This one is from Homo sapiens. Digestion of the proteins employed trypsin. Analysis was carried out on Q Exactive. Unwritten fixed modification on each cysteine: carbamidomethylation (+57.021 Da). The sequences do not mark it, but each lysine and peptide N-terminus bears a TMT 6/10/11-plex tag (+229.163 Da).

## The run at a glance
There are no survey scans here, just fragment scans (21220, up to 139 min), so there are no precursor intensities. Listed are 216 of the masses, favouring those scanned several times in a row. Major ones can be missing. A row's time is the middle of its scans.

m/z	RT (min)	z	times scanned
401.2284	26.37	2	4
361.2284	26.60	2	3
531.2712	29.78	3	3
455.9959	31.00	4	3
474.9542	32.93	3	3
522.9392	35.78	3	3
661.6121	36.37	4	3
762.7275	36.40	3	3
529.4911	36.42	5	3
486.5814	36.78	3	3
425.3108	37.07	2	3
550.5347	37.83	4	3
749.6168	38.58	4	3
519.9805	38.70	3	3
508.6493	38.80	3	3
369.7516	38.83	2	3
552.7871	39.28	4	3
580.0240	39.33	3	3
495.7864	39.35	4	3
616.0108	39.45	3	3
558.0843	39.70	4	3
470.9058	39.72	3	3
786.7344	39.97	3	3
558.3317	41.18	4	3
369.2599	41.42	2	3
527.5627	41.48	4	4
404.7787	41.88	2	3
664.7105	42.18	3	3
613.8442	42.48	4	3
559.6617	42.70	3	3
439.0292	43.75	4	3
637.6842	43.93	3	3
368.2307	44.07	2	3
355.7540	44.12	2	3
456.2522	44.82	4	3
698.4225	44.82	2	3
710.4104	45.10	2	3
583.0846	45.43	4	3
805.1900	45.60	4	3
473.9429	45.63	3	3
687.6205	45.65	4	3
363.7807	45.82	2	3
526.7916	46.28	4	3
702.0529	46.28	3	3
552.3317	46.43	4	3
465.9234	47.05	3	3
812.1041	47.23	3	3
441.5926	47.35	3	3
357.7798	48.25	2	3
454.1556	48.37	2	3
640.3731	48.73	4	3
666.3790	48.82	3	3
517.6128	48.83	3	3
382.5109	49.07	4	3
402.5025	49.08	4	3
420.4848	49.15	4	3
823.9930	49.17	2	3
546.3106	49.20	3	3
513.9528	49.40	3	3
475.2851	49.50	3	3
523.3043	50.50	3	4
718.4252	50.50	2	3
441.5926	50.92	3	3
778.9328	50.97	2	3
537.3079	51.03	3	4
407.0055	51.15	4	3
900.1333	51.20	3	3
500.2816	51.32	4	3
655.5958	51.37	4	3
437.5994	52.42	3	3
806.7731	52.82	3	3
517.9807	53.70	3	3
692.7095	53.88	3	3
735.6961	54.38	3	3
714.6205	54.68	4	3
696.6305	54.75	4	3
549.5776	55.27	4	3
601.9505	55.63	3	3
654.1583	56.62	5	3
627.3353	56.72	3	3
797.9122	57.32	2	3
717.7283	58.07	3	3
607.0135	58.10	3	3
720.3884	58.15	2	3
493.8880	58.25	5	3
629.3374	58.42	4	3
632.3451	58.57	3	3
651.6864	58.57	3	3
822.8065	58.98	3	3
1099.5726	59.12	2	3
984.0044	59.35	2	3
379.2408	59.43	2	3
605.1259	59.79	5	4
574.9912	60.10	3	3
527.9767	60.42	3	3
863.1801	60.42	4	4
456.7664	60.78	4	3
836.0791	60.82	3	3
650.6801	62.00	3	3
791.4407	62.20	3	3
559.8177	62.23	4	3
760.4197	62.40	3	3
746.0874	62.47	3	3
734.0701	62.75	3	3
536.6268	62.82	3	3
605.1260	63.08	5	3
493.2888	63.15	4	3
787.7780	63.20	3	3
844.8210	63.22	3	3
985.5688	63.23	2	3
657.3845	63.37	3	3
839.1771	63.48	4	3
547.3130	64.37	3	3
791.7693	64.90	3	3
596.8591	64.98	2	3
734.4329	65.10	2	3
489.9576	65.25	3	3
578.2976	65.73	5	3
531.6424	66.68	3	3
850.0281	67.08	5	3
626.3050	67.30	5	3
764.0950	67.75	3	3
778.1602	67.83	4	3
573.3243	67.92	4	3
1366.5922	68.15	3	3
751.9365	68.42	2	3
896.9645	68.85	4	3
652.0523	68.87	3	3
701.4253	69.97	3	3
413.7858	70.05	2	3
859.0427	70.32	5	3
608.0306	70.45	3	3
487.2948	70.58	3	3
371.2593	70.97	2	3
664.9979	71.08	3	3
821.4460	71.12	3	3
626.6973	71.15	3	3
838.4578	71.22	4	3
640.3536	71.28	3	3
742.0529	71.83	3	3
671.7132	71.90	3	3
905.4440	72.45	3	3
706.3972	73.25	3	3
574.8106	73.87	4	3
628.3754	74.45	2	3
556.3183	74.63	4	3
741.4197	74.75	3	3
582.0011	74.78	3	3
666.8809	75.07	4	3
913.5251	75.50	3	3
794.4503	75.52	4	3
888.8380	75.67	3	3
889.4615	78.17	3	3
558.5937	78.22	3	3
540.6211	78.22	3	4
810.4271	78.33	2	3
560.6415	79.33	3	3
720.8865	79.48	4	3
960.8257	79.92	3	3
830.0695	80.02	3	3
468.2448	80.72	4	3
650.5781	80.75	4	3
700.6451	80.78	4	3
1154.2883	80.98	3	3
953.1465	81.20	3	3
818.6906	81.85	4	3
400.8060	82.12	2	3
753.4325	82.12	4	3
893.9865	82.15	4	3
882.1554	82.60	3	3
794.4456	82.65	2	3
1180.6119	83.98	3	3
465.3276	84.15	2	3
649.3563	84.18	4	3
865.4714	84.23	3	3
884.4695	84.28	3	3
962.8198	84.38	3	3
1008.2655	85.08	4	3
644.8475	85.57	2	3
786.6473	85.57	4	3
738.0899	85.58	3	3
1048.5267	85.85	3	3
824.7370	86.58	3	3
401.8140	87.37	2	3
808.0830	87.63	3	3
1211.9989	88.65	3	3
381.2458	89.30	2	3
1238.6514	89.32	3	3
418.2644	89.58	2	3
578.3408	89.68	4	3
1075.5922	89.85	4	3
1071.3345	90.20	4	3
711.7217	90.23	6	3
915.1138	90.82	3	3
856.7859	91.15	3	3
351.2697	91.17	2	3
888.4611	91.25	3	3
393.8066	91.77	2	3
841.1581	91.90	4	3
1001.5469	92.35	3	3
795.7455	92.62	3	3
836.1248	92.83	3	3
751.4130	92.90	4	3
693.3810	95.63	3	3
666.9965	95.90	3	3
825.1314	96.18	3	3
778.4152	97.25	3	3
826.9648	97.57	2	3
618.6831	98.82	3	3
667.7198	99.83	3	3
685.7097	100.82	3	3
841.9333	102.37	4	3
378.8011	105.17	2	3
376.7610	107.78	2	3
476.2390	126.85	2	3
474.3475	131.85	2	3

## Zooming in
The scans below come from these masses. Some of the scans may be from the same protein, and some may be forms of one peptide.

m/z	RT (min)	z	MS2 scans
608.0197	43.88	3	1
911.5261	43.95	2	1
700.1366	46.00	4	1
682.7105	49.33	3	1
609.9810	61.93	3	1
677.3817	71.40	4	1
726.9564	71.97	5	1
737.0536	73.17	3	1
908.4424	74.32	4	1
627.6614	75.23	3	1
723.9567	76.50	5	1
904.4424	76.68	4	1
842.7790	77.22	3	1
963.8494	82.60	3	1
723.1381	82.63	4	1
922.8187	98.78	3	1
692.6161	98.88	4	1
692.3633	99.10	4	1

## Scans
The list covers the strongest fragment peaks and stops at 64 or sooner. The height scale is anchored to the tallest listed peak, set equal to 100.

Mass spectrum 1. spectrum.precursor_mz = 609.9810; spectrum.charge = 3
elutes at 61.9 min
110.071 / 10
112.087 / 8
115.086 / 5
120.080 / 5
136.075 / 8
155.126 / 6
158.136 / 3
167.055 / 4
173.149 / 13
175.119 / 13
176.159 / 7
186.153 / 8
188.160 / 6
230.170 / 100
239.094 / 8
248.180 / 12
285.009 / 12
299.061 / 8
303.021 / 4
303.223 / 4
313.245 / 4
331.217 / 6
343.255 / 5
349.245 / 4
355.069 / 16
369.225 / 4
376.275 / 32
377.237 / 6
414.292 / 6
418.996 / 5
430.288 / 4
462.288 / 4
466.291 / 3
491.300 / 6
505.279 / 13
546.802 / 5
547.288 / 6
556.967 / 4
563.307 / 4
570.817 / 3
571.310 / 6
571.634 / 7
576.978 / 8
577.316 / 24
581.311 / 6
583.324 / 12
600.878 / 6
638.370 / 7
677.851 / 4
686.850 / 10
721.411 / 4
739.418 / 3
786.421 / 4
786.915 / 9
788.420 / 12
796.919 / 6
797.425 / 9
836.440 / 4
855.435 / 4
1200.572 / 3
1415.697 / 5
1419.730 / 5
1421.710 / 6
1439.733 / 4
Ion assignments:
376.275: y1 +K
491.300: y2 +D
638.370: y3 +F
377.237: b1 +F
505.279: b4++ +CKD
721.411: y4-H3PO4
546.802: b5-H3PO4++
677.851: b7-H3PO4++
349.245: a1
577.316: precursor-H3PO4+++
120.080: imm(F)
230.170: cleaved tag
Peptide call: FCKDT(+79.97)FDK [99%]

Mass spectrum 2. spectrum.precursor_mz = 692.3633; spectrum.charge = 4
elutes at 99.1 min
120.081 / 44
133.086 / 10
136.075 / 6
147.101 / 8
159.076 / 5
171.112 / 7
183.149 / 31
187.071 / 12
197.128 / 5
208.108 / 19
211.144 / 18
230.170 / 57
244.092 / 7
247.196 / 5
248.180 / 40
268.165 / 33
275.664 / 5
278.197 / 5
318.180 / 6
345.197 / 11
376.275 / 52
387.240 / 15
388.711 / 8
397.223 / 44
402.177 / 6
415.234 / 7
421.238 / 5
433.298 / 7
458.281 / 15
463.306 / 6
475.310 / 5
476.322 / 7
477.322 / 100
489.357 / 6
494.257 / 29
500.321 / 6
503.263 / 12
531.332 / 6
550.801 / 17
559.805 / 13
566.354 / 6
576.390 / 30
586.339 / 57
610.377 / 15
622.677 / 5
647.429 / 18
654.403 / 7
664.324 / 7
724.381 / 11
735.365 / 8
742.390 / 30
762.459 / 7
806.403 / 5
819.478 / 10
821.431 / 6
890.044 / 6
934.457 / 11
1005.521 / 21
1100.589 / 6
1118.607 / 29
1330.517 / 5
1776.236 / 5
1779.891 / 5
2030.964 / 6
Ion assignments:
376.275: y1 +K
477.322: y2 +T
576.390: y3 +V
647.429: y4 +A
762.459: y5 +D
819.478: y6 +G
345.197: b1 +D
458.281: b2 +L
586.339: b3 +Q
742.390: b5-H3PO4
159.076: int. GE-CO
171.112: int. LG
183.149: int. LP-CO
187.071: int. GE
211.144: int. LP
244.092: int. GEG
268.165: int. PLG
318.180: int. LGF
415.234: int. PLGF
120.081: imm(F)
230.170: cleaved tag
Peptide call: DLQSS(+79.97)PPSLPLGFLGEGDAVTK [75%] or DLQS(+79.97)SPPSLPLGFLGEGDAVTK [20%]
These differ only in where the modification sits.

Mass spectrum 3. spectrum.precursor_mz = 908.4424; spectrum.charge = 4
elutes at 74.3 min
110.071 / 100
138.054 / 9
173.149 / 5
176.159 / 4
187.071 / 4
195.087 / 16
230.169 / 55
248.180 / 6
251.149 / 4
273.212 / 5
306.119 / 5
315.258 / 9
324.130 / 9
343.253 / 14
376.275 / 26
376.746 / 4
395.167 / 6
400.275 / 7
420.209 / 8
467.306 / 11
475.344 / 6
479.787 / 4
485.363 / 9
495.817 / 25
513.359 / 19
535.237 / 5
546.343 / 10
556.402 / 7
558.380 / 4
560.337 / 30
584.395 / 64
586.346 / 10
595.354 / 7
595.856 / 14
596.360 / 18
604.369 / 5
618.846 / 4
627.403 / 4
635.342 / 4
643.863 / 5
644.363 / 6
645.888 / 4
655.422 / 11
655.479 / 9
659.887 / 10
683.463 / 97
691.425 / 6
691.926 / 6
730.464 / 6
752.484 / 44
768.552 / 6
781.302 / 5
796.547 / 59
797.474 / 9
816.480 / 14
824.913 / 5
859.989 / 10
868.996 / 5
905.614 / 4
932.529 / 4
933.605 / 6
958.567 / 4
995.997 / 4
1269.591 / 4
Ion assignments:
376.275: y1 +K
475.344: y2 +V
816.480: y5 +PPM(+15.99)
343.253: b1 +L
400.275: b2 +G
513.359: b3 +L
584.395: b4 +A
683.463: b5 +V
796.547: b6 +I
933.605: b7 +H
467.306: b7++
495.817: b8++ +G
560.337: b9++ +E
595.856: b10++ +A
659.887: b11++ +Q
558.380: y3-CH4SO
604.369: y3-H2O
752.484: y5-CH4SO
315.258: a1
485.363: a3
556.402: a4
768.552: a6
905.614: a7
187.071: int. GE
195.087: int. HG
251.149: int. IH
306.119: int. HGE-H2O
324.130: int. HGE
395.167: int. HGEA
110.071: imm(H)
230.169: cleaved tag
596.360: b10++ M+1
Peptide call: LGLAVIHGEAQCTELDMDDGRHS(+79.97)PPM(+15.99)VK [80%] or LGLAVIHGEAQCT(+79.97)ELDMDDGRHSPPM(+15.99)VK [20%]
These differ only in where the modification sits.

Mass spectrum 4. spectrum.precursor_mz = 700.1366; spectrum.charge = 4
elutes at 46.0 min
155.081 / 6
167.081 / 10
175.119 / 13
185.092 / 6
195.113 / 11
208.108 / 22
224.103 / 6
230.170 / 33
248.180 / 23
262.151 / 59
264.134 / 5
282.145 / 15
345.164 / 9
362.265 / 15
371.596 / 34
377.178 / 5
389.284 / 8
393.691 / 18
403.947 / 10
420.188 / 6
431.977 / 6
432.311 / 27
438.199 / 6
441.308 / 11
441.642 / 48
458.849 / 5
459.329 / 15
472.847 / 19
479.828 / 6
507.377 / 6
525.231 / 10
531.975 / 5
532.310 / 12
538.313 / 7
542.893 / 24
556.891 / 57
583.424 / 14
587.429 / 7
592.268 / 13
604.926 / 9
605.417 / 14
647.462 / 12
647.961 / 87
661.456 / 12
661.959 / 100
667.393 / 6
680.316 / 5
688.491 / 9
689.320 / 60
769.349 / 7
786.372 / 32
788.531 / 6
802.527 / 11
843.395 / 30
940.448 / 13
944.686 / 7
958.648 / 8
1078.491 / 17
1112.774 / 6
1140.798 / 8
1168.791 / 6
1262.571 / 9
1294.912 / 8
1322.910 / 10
Ion assignments:
175.119: y1 +R
262.151: y2 +S
377.178: y3 +D
592.268: y5 +SQ
689.320: y6 +P
345.164: y6++
786.372: y7 +P
393.691: y7++
843.395: y8 +G
940.448: y9 +P
587.429: b1 +K
944.686: b2 +K
472.847: b2++
1112.774: b4 +PA
556.891: b4++
371.596: b4+++
605.417: b5++ +P
403.947: b5+++
1322.910: b6 +L
661.959: b6++
441.642: b6+++
802.527: b9++ +PPS
769.349: y7-NH3
1294.912: a6
155.081: int. PG
167.081: int. PS-H2O
185.092: int. PS
195.113: int. PP
264.134: int. PPS-H2O
282.145: int. PPS
525.231: int. PPSQD
230.170: cleaved tag
Peptide call: KKPAPLPPSSS(+79.97)PGPPSQDSR [80%] or KKPAPLPPSS(+79.97)SPGPPSQDSR [15%]
These differ only in where the modification sits.

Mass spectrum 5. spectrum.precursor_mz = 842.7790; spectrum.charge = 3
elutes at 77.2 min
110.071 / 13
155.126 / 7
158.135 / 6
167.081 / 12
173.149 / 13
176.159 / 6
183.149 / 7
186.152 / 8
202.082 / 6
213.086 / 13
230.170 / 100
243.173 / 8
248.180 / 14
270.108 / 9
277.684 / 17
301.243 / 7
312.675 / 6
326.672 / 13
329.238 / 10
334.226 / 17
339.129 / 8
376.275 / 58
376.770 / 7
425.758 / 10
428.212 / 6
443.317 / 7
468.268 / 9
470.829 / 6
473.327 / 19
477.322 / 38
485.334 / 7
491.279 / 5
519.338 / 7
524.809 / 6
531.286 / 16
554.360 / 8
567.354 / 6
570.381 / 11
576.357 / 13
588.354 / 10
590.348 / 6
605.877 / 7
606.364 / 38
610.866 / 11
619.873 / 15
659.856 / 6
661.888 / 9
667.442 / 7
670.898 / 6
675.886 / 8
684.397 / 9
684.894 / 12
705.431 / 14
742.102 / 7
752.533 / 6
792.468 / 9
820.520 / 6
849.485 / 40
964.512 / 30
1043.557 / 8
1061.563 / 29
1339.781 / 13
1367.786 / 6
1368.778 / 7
Ion assignments:
376.275: y1 +K
477.322: y2 +T
606.364: y3 +E
705.431: y4 +V
792.468: y5 +S
849.485: y6 +G
964.512: y7 +N(+0.98)
1061.563: y8 +P
531.286: y8++
329.238: b1 +V
485.334: b2 +R
243.173: b2++
326.672: b3++ +S(+79.97)
468.268: b6++ +LLG
524.809: b7++ +L
588.354: y3-H2O
1043.557: y8-H2O
554.360: b3-H3PO4
277.684: b3-H3PO4++
667.442: b4-H3PO4
334.226: b4-H3PO4++
519.338: b8-H3PO4++
576.357: b9-H3PO4++
619.873: b10-H3PO4++
659.856: b10-H2O++
1367.786: b11-H3PO4
684.397: b11-H3PO4++
301.243: a1
202.082: int. SN
213.086: int. PN(+0.98)
270.108: int. PN(+0.98)G
230.170: cleaved tag
684.894: b11-H3PO4++ M+1
1368.778: b11-H3PO4 M+1
Peptide call: VRS(+79.97)LLGLSNSEPN(+0.98)GSVETK [90%]

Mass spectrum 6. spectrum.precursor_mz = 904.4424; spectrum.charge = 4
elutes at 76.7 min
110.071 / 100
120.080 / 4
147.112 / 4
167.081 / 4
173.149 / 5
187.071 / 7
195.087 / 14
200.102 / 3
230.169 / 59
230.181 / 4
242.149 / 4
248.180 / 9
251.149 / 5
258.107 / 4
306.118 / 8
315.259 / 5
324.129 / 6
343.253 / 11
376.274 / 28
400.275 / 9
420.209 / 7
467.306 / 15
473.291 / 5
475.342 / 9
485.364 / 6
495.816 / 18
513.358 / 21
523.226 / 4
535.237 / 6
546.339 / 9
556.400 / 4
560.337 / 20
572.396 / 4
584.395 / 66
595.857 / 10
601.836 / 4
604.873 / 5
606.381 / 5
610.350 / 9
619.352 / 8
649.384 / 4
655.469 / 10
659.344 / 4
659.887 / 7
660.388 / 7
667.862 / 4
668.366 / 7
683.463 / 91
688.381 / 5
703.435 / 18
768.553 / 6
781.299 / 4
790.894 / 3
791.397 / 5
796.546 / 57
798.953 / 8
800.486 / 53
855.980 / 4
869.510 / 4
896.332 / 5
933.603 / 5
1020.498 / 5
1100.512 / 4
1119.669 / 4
Ion assignments:
376.274: y1 +K
475.342: y2 +V
606.381: y3 +M
703.435: y4 +P
800.486: y5 +P
343.253: b1 +L
400.275: b2 +G
513.358: b3 +L
584.395: b4 +A
683.463: b5 +V
796.546: b6 +I
933.603: b7 +H
467.306: b7++
495.816: b8++ +G
1119.669: b9 +E
560.337: b9++
595.857: b10++ +A
659.887: b11++ +Q
869.510: y6-H3PO4
610.350: y9-H3PO4++
667.862: y10-H3PO4++
790.894: y12-H3PO4++
315.259: a1
485.364: a3
556.400: a4
655.469: a5
768.553: a6
187.071: int. GE
195.087: int. HG
200.102: int. AQ
242.149: int. GLA
251.149: int. IH
258.107: int. GEA
306.118: int. HGE-H2O
324.129: int. HGE
110.071: imm(H)
230.169: cleaved tag
660.388: b11++ M+1
791.397: y12-H3PO4++ M+1
Peptide call: LGLAVIHGEAQCTELDMDDGRHS(+79.97)PPMVK [99%]

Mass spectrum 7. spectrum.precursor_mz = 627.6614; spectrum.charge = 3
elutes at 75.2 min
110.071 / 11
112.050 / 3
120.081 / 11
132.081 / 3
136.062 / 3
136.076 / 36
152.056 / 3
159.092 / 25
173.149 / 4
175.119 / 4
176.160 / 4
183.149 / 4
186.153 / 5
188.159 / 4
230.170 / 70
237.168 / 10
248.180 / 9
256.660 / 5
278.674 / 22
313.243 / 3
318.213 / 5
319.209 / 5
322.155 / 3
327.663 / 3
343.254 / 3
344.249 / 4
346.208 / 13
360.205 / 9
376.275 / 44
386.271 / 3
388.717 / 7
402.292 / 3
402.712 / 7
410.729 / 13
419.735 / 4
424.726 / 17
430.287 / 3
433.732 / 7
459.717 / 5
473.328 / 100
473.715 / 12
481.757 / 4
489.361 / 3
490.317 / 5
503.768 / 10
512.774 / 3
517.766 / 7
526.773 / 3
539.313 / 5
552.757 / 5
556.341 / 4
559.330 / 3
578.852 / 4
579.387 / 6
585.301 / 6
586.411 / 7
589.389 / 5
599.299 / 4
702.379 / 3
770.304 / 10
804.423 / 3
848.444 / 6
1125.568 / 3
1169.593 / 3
Ion assignments:
376.275: y1 +K
473.328: y2 +P
237.168: y2++
586.411: y3 +I
386.271: b1 +R
327.663: b3++ +TS(+79.97)
473.715: b5++ +YE
556.341: b3-H3PO4
278.674: b3-H3PO4++
360.205: b4-H3PO4++
848.444: b5-H3PO4
424.726: b5-H3PO4++
517.766: b6-H3PO4++
599.299: b7-H3PO4++
136.076: imm(Y)
159.092: imm(W)
230.170: cleaved tag
Peptide call: RTS(+79.97)YEWYIPK [60%] or RT(+79.97)SYEWYIPK [35%]
These differ only in where the modification sits.

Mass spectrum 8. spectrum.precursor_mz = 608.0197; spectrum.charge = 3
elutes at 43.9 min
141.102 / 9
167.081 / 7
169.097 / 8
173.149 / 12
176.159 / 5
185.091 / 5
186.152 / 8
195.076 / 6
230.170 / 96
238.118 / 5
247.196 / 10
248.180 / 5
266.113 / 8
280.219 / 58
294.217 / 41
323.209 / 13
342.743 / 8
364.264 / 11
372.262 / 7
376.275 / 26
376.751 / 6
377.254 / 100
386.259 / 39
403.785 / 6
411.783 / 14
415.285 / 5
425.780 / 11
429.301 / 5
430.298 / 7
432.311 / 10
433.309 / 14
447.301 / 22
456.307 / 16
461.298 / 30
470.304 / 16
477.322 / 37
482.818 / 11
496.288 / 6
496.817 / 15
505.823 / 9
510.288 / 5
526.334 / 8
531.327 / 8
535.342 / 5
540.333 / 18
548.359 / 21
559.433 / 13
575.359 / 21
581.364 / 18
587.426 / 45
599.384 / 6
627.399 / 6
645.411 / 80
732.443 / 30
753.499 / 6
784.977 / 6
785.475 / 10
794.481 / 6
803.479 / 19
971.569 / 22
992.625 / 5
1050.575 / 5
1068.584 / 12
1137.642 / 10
Ion assignments:
376.275: y1 +K
477.322: y2 +T
548.359: y3 +A
645.411: y4 +P
323.209: y4++
732.443: y5 +S
803.479: y6 +A
971.569: y8 +PA
587.426: b1 +K
294.217: b1++
342.743: b2++ +P
510.288: b5++ +S(+79.97)PA
531.327: y3-NH3
627.399: y4-H2O
785.475: y6-H2O
1137.642: y10-H3PO4
753.499: b3-H3PO4
377.254: b3-H3PO4++
425.780: b4-H3PO4++
461.298: b5-H3PO4++
992.625: b6-H3PO4
496.817: b6-H3PO4++
540.333: b7-H3PO4++
559.433: a1
575.359: precursor-H3PO4+++
141.102: int. PA-CO
167.081: int. SP-H2O
169.097: int. PA
185.091: int. SP
230.170: cleaved tag
Peptide call: KPS(+79.97)PAASPATK [99%]

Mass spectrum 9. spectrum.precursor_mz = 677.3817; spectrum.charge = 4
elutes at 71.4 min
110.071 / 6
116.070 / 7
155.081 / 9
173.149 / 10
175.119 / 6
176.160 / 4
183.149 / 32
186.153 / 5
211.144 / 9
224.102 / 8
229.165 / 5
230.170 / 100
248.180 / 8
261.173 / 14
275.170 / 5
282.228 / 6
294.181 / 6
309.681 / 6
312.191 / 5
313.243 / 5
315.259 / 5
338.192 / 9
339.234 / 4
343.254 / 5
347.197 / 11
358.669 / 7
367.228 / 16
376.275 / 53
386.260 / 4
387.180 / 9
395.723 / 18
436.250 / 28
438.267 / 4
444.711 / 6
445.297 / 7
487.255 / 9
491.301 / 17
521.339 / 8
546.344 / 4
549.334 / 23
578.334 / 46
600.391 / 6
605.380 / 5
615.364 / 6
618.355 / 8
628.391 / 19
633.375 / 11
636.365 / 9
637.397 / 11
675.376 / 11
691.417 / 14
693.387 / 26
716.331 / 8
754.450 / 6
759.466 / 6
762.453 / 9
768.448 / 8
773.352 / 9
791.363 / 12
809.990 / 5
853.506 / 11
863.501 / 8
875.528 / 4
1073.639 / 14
Ion assignments:
376.275: y1 +K
491.301: y2 +D
578.334: y3 +S
691.417: y4 +L
762.453: y5 +A
863.501: y6 +T
1073.639: y8 +PL
759.466: y10++ +SK
809.990: y11++ +T
853.506: y12++ +S
367.228: b1 +H
791.363: b5
444.711: b6++ +P
436.250: b2-H3PO4
549.334: b3-H3PO4
275.170: b3-H3PO4++
636.365: b4-H3PO4
716.331: b4-H2O
358.669: b4-H2O++
693.387: b5-H3PO4
773.352: b5-H2O
347.197: b5-H3PO4++
387.180: b5-H2O++
395.723: b6-H3PO4++
768.448: b11-H3PO4++
339.234: a1
155.081: int. GP
183.149: int. PI-CO
211.144: int. PI
294.181: int. PLT-H2O
312.191: int. PLT
445.297: int. SK
546.344: int. TSK
633.375: int. STSK
110.071: imm(H)
230.170: cleaved tag
Peptide call: HS(+79.97)ISGPISTSKPLTALSDK [98%]

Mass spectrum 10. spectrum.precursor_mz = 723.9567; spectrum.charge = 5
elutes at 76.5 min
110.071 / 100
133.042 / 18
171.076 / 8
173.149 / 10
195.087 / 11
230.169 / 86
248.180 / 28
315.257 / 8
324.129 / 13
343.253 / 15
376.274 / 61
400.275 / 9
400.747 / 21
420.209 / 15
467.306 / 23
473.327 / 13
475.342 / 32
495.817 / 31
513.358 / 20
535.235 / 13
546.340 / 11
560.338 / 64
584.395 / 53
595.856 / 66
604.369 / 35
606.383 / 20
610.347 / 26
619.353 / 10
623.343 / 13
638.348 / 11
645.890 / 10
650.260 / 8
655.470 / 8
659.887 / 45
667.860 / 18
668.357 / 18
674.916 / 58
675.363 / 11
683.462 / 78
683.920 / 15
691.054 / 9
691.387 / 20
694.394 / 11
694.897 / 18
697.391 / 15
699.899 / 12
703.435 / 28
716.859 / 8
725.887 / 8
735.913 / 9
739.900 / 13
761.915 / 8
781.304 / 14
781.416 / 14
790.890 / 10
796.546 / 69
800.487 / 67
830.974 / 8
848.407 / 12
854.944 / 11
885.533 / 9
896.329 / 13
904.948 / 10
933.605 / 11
Ion assignments:
376.274: y1 +K
475.342: y2 +V
606.383: y3 +M
703.435: y4 +P
800.487: y5 +P
400.747: y5++
343.253: b1 +L
400.275: b2 +G
513.358: b3 +L
584.395: b4 +A
683.462: b5 +V
796.546: b6 +I
933.605: b7 +H
467.306: b7++
495.817: b8++ +G
560.338: b9++ +E
595.856: b10++ +A
659.887: b11++ +Q
739.900: b12++ +C
854.944: b14++ +TE
610.347: y9-H3PO4++
667.860: y10-H3PO4++
790.890: y12-H3PO4++
848.407: y13-H3PO4++
904.948: y14-H3PO4++
781.416: b13-H2O++
315.257: a1
655.470: a5
195.087: int. HG
324.129: int. HGE
110.071: imm(H)
133.042: imm(C(cam))
230.169: cleaved tag
668.357: y10-H3PO4++ M+1
Peptide call: LGLAVIHGEAQCTELDMDDGRHS(+79.97)PPMVK as its M+1 isotope [99%]

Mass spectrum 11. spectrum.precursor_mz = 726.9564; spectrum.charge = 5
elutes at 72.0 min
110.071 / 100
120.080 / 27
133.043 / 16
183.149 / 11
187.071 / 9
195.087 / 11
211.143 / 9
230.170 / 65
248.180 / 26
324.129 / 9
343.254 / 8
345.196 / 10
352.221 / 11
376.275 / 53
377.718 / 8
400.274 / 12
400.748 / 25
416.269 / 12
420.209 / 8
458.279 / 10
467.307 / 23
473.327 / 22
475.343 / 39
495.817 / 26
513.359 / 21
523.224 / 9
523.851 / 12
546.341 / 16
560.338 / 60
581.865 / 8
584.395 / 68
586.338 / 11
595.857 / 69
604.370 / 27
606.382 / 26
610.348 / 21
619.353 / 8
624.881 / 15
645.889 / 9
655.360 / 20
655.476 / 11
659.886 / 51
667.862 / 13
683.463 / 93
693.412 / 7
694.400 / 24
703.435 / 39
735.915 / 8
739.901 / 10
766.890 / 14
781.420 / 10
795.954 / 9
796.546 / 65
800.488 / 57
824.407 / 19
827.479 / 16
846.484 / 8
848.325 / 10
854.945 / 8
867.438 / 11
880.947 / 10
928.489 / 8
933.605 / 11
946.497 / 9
Compared with scan 6, this peptide measures about 16.01 Da heavier. Shared peaks include scan 6's b9++, b10++, b11++, y1, y2, y3, y4 and y5.
Ion assignments:
376.275: y1 +K
475.343: y2 +V
606.382: y3 +M
703.435: y4 +P
352.221: y4++
800.488: y5 +P
400.748: y5++
343.254: b1 +L
400.274: b2 +G
513.359: b3 +L
584.395: b4 +A
683.463: b5 +V
796.546: b6 +I
933.605: b7 +H
467.307: b7++
495.817: b8++ +G
560.338: b9++ +E
595.857: b10++ +A
659.886: b11++ +Q
739.901: b12++ +C
854.945: b14++ +TE
610.348: y9-H3PO4++
667.862: y10-H3PO4++
781.420: b13-H2O++
187.071: int. GE
195.087: int. HG
324.129: int. HGE
110.071: imm(H)
133.043: imm(C(cam))
230.170: cleaved tag
Peptide call: LGLAVIHGEAQCTELDM(+15.99)DDGRHS(+79.97)PPMVK [99%]

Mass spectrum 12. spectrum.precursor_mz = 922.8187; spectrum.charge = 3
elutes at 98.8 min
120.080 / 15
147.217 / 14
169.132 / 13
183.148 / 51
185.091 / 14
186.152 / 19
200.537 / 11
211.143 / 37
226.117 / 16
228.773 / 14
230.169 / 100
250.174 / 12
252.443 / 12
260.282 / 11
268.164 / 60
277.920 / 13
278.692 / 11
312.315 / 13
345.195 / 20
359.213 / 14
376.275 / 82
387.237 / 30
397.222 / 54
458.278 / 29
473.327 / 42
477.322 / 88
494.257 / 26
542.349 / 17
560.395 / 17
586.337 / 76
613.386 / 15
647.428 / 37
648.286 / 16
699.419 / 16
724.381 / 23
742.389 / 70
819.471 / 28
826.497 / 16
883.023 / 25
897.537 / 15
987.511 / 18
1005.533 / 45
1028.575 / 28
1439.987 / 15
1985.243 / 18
Ion assignments:
376.275: y1 +K
477.322: y2 +T
647.428: y4 +AV
819.471: y6 +GD
1005.533: y8 +GE
345.195: b1 +D
458.278: b2 +L
586.337: b3 +Q
987.511: y8-H2O
494.257: y8-H2O++
742.389: b5-H3PO4
268.164: int. PLG
120.080: imm(F)
230.169: cleaved tag
Peptide call: DLQSS(+79.97)PPSLPLGFLGEGDAVTK [70%] or DLQS(+79.97)SPPSLPLGFLGEGDAVTK [15%]
These differ only in where the modification sits.

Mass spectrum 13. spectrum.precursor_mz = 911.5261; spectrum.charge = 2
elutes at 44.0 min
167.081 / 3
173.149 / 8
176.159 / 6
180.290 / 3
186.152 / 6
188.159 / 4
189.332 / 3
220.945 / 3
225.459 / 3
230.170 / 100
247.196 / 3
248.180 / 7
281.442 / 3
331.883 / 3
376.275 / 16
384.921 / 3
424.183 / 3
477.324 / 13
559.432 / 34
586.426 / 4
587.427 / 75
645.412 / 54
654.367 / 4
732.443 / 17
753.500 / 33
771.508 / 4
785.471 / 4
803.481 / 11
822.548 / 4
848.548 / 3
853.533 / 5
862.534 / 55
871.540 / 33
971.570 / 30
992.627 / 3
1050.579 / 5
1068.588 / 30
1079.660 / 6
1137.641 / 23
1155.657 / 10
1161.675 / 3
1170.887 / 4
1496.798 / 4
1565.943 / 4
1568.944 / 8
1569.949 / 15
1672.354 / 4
The same neutral mass as scan 8, at another charge and at about the same time. The peaks in common include that scan's b1, y1, y2, y4, y5, y6 and y8.
Ion assignments:
376.275: y1 +K
477.324: y2 +T
645.412: y4 +PA
732.443: y5 +S
803.481: y6 +A
971.570: y8 +PA
587.427: b1 +K
785.471: y6-H2O
1137.641: y10-H3PO4
753.500: b3-H3PO4
992.627: b6-H3PO4
1079.660: b7-H3PO4
559.432: a1
862.534: precursor-H3PO4++
230.170: cleaved tag
Peptide call: KPS(+79.97)PAASPATK [99%]

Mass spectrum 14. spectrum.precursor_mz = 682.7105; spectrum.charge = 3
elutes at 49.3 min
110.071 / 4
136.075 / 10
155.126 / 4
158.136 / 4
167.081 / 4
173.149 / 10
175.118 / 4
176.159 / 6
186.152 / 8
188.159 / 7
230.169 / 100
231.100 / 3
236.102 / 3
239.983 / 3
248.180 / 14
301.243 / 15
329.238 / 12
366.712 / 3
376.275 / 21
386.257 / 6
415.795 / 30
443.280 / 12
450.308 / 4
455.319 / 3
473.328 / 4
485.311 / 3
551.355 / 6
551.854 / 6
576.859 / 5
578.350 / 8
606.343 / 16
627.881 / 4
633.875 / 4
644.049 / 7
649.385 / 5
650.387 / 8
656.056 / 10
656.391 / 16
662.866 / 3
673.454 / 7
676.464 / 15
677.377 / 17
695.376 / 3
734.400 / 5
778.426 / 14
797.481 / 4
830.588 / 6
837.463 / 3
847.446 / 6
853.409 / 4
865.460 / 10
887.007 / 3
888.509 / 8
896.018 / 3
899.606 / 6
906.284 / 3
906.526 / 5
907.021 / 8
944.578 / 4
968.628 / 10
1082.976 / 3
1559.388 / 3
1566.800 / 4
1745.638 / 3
Ion assignments:
376.275: y1 +K
830.588: y3 +PK
415.795: y3++
329.238: b1 +V
386.257: b2 +G
443.280: b3 +G
606.343: b4 +Y
677.377: b5 +A
778.426: b6 +T
865.460: b7 +S
899.606: y4-H3PO4
450.308: y4-H3PO4++
847.446: b7-H2O
301.243: a1
578.350: a4
649.385: a5
837.463: a7
136.075: imm(Y)
230.169: cleaved tag
Peptide call: VGGYATSPSS(+79.97)PKK [95%]

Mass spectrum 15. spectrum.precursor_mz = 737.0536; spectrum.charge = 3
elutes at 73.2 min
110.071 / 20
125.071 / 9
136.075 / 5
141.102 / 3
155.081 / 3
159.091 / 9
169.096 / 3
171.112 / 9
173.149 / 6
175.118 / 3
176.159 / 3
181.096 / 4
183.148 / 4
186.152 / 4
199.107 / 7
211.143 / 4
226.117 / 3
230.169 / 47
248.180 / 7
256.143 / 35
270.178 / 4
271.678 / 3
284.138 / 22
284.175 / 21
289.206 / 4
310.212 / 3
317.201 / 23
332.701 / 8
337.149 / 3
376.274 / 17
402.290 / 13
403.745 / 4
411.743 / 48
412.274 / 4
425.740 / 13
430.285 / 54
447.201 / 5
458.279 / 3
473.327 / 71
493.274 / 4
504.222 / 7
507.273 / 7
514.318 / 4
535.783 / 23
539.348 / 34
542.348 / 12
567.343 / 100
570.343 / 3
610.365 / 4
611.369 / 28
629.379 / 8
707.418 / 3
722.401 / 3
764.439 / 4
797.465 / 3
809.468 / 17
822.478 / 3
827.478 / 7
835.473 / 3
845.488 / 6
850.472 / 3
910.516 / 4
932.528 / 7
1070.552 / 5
Ion assignments:
376.274: y1 +K
473.327: y2 +P
317.201: b1 +S
430.285: b2 +L
567.343: b3 +H
284.175: b3++
332.701: b4++ +P
850.472: b5 +W
425.740: b5++
507.273: b6++ +Y
1070.552: b7 +G
535.783: b7++
542.348: y3-H3PO4
271.678: y3-H3PO4++
629.379: y4-H3PO4
827.478: y6-H3PO4
412.274: b2-H2O
289.206: a1
402.290: a2
539.348: a3
822.478: a5
171.112: int. GI
181.096: int. TP-H2O
199.107: int. TP
256.143: int. PW-CO
284.138: int. PW
447.201: int. PWY
504.222: int. PWYG
110.071: imm(H)
136.075: imm(Y)
159.091: imm(W)
230.169: cleaved tag
Peptide call: SLHPWYGITPTSS(+79.97)PK [75%] or SLHPWYGIT(+79.97)PTSSPK [20%]
These differ only in where the modification sits.

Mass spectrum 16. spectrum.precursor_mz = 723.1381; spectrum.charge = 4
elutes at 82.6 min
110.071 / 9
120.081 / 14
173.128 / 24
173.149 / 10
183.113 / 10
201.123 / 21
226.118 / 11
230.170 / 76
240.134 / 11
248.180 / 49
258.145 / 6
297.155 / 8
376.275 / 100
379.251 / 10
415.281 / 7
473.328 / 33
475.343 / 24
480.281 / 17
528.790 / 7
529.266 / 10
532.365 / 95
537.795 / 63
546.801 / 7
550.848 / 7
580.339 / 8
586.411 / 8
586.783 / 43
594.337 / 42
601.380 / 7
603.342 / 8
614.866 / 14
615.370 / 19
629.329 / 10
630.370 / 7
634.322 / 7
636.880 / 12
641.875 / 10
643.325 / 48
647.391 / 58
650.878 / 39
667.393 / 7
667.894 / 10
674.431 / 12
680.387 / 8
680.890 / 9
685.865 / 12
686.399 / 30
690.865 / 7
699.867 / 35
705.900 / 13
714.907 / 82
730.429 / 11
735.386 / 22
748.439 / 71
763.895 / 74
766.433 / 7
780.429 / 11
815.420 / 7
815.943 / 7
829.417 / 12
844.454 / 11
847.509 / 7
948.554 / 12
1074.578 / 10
Ion assignments:
376.275: y1 +K
475.343: y2 +V
532.365: y3 +G
647.391: y4 +N(+0.98)
748.439: y5 +T
847.509: y6 +V
948.554: y7 +T
529.266: b5++
586.783: b6++ +D
643.325: b7++ +L
699.867: b8++ +L
735.386: b9++ +A
763.895: b10++ +G
829.417: b11++ +M
630.370: y4-NH3
730.429: y5-H2O
379.251: b3-H3PO4++
480.281: b5-H3PO4++
1074.578: b6-H3PO4
537.795: b6-H3PO4++
594.337: b7-H3PO4++
634.322: b7-H2O++
650.878: b8-H3PO4++
690.865: b8-H2O++
686.399: b9-H3PO4++
714.907: b10-H3PO4++
780.429: b11-H3PO4++
815.943: b12-H3PO4++
844.454: b13-H3PO4++
173.128: int. VT-CO
183.113: int. VT-H2O
201.123: int. VT
240.134: int. GVT-H2O
258.145: int. GVT
230.170: cleaved tag
Peptide call: T(+79.97)KSSDDLLAGMAGGVTVTN(+0.98)GVK [90%]

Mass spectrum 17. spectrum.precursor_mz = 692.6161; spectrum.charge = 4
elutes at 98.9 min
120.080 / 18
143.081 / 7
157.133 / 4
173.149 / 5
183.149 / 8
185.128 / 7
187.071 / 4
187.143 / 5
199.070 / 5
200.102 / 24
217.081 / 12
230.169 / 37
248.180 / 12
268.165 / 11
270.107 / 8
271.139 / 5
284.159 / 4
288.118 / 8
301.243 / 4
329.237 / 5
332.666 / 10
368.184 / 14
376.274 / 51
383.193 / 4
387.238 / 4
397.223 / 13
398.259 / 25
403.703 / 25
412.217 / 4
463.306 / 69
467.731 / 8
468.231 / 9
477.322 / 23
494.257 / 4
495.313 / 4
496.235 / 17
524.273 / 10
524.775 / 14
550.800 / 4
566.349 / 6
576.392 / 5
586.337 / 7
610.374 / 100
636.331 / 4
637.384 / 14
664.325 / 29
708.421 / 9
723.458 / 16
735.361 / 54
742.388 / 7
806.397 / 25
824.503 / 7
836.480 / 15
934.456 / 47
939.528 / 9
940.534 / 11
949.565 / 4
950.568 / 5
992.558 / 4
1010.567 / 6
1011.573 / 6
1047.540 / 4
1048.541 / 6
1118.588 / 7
Ion assignments:
376.274: y1 +K
477.322: y2 +T
576.392: y3 +V
1047.540: y18++
586.337: b3 +DLQ
742.388: b5-H3PO4
120.080: imm(F)
230.169: cleaved tag
Peptide call: DLQSS(+79.97)PPSLPLGFLGEGDAVTK as its M+1 isotope [50%] or DLQS(+79.97)SPPSLPLGFLGEGDAVTK as its M+1 isotope [15%]
These differ only in where the modification sits.

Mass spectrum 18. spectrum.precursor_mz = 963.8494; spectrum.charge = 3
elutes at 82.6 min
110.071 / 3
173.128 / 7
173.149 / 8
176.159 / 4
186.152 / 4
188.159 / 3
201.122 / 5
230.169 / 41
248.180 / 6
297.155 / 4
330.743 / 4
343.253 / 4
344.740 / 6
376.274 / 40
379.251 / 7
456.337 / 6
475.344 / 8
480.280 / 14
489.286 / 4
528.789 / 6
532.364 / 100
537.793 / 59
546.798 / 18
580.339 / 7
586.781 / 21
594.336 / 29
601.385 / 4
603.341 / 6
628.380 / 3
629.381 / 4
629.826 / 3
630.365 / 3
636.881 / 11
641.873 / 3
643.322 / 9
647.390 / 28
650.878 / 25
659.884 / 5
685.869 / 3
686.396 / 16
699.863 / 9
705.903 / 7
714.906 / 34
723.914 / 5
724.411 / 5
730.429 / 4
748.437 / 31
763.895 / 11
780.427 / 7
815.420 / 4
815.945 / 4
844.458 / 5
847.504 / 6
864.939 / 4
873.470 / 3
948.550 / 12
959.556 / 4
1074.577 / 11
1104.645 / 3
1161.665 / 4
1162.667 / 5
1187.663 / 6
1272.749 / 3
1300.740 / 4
Ion assignments:
376.274: y1 +K
475.344: y2 +V
532.364: y3 +G
344.740: b2++ +TK
586.781: b6++
643.322: b7++ +L
699.863: b8++ +L
763.895: b10++ +AG
864.939: b12++ +MA
629.381: y4-NH3
730.429: y5-NH3
379.251: b3-H3PO4++
959.556: b5-H3PO4
480.280: b5-H3PO4++
1074.577: b6-H3PO4
537.793: b6-H3PO4++
1187.663: b7-H3PO4
594.336: b7-H3PO4++
1300.740: b8-H3PO4
650.878: b8-H3PO4++
686.396: b9-H3PO4++
714.906: b10-H3PO4++
780.427: b11-H3PO4++
815.945: b12-H3PO4++
844.458: b13-H3PO4++
173.128: int. VT-CO
201.122: int. VT
230.169: cleaved tag
Peptide call: TKS(+79.97)SDDLLAGMAGGVTVTNGVK as its M+1 isotope [50%] or T(+79.97)KSSDDLLAGMAGGVTVTNGVK as its M+1 isotope [35%] or TKSS(+79.97)DDLLAGMAGGVTVTNGVK as its M+1 isotope [10%]
These differ only in where the modification sits.

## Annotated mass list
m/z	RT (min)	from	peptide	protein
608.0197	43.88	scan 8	KPS(+79.97)PAASPATK	MICALL1
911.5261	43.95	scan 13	KPS(+79.97)PAASPATK	MICALL1
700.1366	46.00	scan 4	KKPAPLPPSSS(+79.97)PGPPSQDSR (site uncertain)	MICALL1
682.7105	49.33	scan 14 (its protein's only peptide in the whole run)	VGGYATSPSS(+79.97)PKK	EML2 (or a close relative) (rests on one peptide)
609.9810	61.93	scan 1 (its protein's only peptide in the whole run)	FCKDT(+79.97)FDK	RAB34 (rests on one peptide)
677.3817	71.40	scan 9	HS(+79.97)ISGPISTSKPLTALSDK	SPECC1L
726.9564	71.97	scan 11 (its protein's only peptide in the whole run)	LGLAVIHGEAQCTELDM(+15.99)DDGRHS(+79.97)PPMVK	PRPSAP1 (rests on one peptide)
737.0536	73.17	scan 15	SLHPWYGITPTSS(+79.97)PK (site uncertain)	MICALL1
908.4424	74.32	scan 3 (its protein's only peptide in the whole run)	LGLAVIHGEAQCTELDMDDGRHS(+79.97)PPM(+15.99)VK (site uncertain)	PRPSAP1 (rests on one peptide)
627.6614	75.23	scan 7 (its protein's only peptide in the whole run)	RTS(+79.97)YEWYIPK (site uncertain)	TRAPPC11 (rests on one peptide)
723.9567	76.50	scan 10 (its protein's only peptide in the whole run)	LGLAVIHGEAQCTELDMDDGRHS(+79.97)PPMVK as its M+1 isotope	PRPSAP1 (rests on one peptide)
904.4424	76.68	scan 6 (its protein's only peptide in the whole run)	LGLAVIHGEAQCTELDMDDGRHS(+79.97)PPMVK	PRPSAP1 (rests on one peptide)
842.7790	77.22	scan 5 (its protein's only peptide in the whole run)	VRS(+79.97)LLGLSNSEPN(+0.98)GSVETK	STRN3 (rests on one peptide)
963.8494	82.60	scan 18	TKS(+79.97)SDDLLAGMAGGVTVTNGVK as its M+1 isotope (site uncertain)	SPECC1L
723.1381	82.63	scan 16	T(+79.97)KSSDDLLAGMAGGVTVTN(+0.98)GVK	SPECC1L
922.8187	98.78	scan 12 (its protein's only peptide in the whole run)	DLQSS(+79.97)PPSLPLGFLGEGDAVTK (site uncertain)	SOX13 (rests on one peptide)
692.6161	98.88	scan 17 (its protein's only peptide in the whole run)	DLQSS(+79.97)PPSLPLGFLGEGDAVTK as its M+1 isotope (uncertain)	SOX13, if the peptide is right (rests on one peptide)
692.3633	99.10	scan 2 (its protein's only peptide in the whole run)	DLQSS(+79.97)PPSLPLGFLGEGDAVTK (site uncertain)	SOX13 (rests on one peptide)

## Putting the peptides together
- Scans 4, 8, 13 and 15: 3 peptides of MICAL-like protein 1 (MICALL1, Q8N3F8). These scans cover residues 381-400, 459-473 and 638-648 of its 863 residues.
- Scans 9, 16 and 18: 2 peptides of Cytospin-A (SPECC1L, Q69YQ0). These scans cover residues 52-73 and 886-904 of its 1117 residues.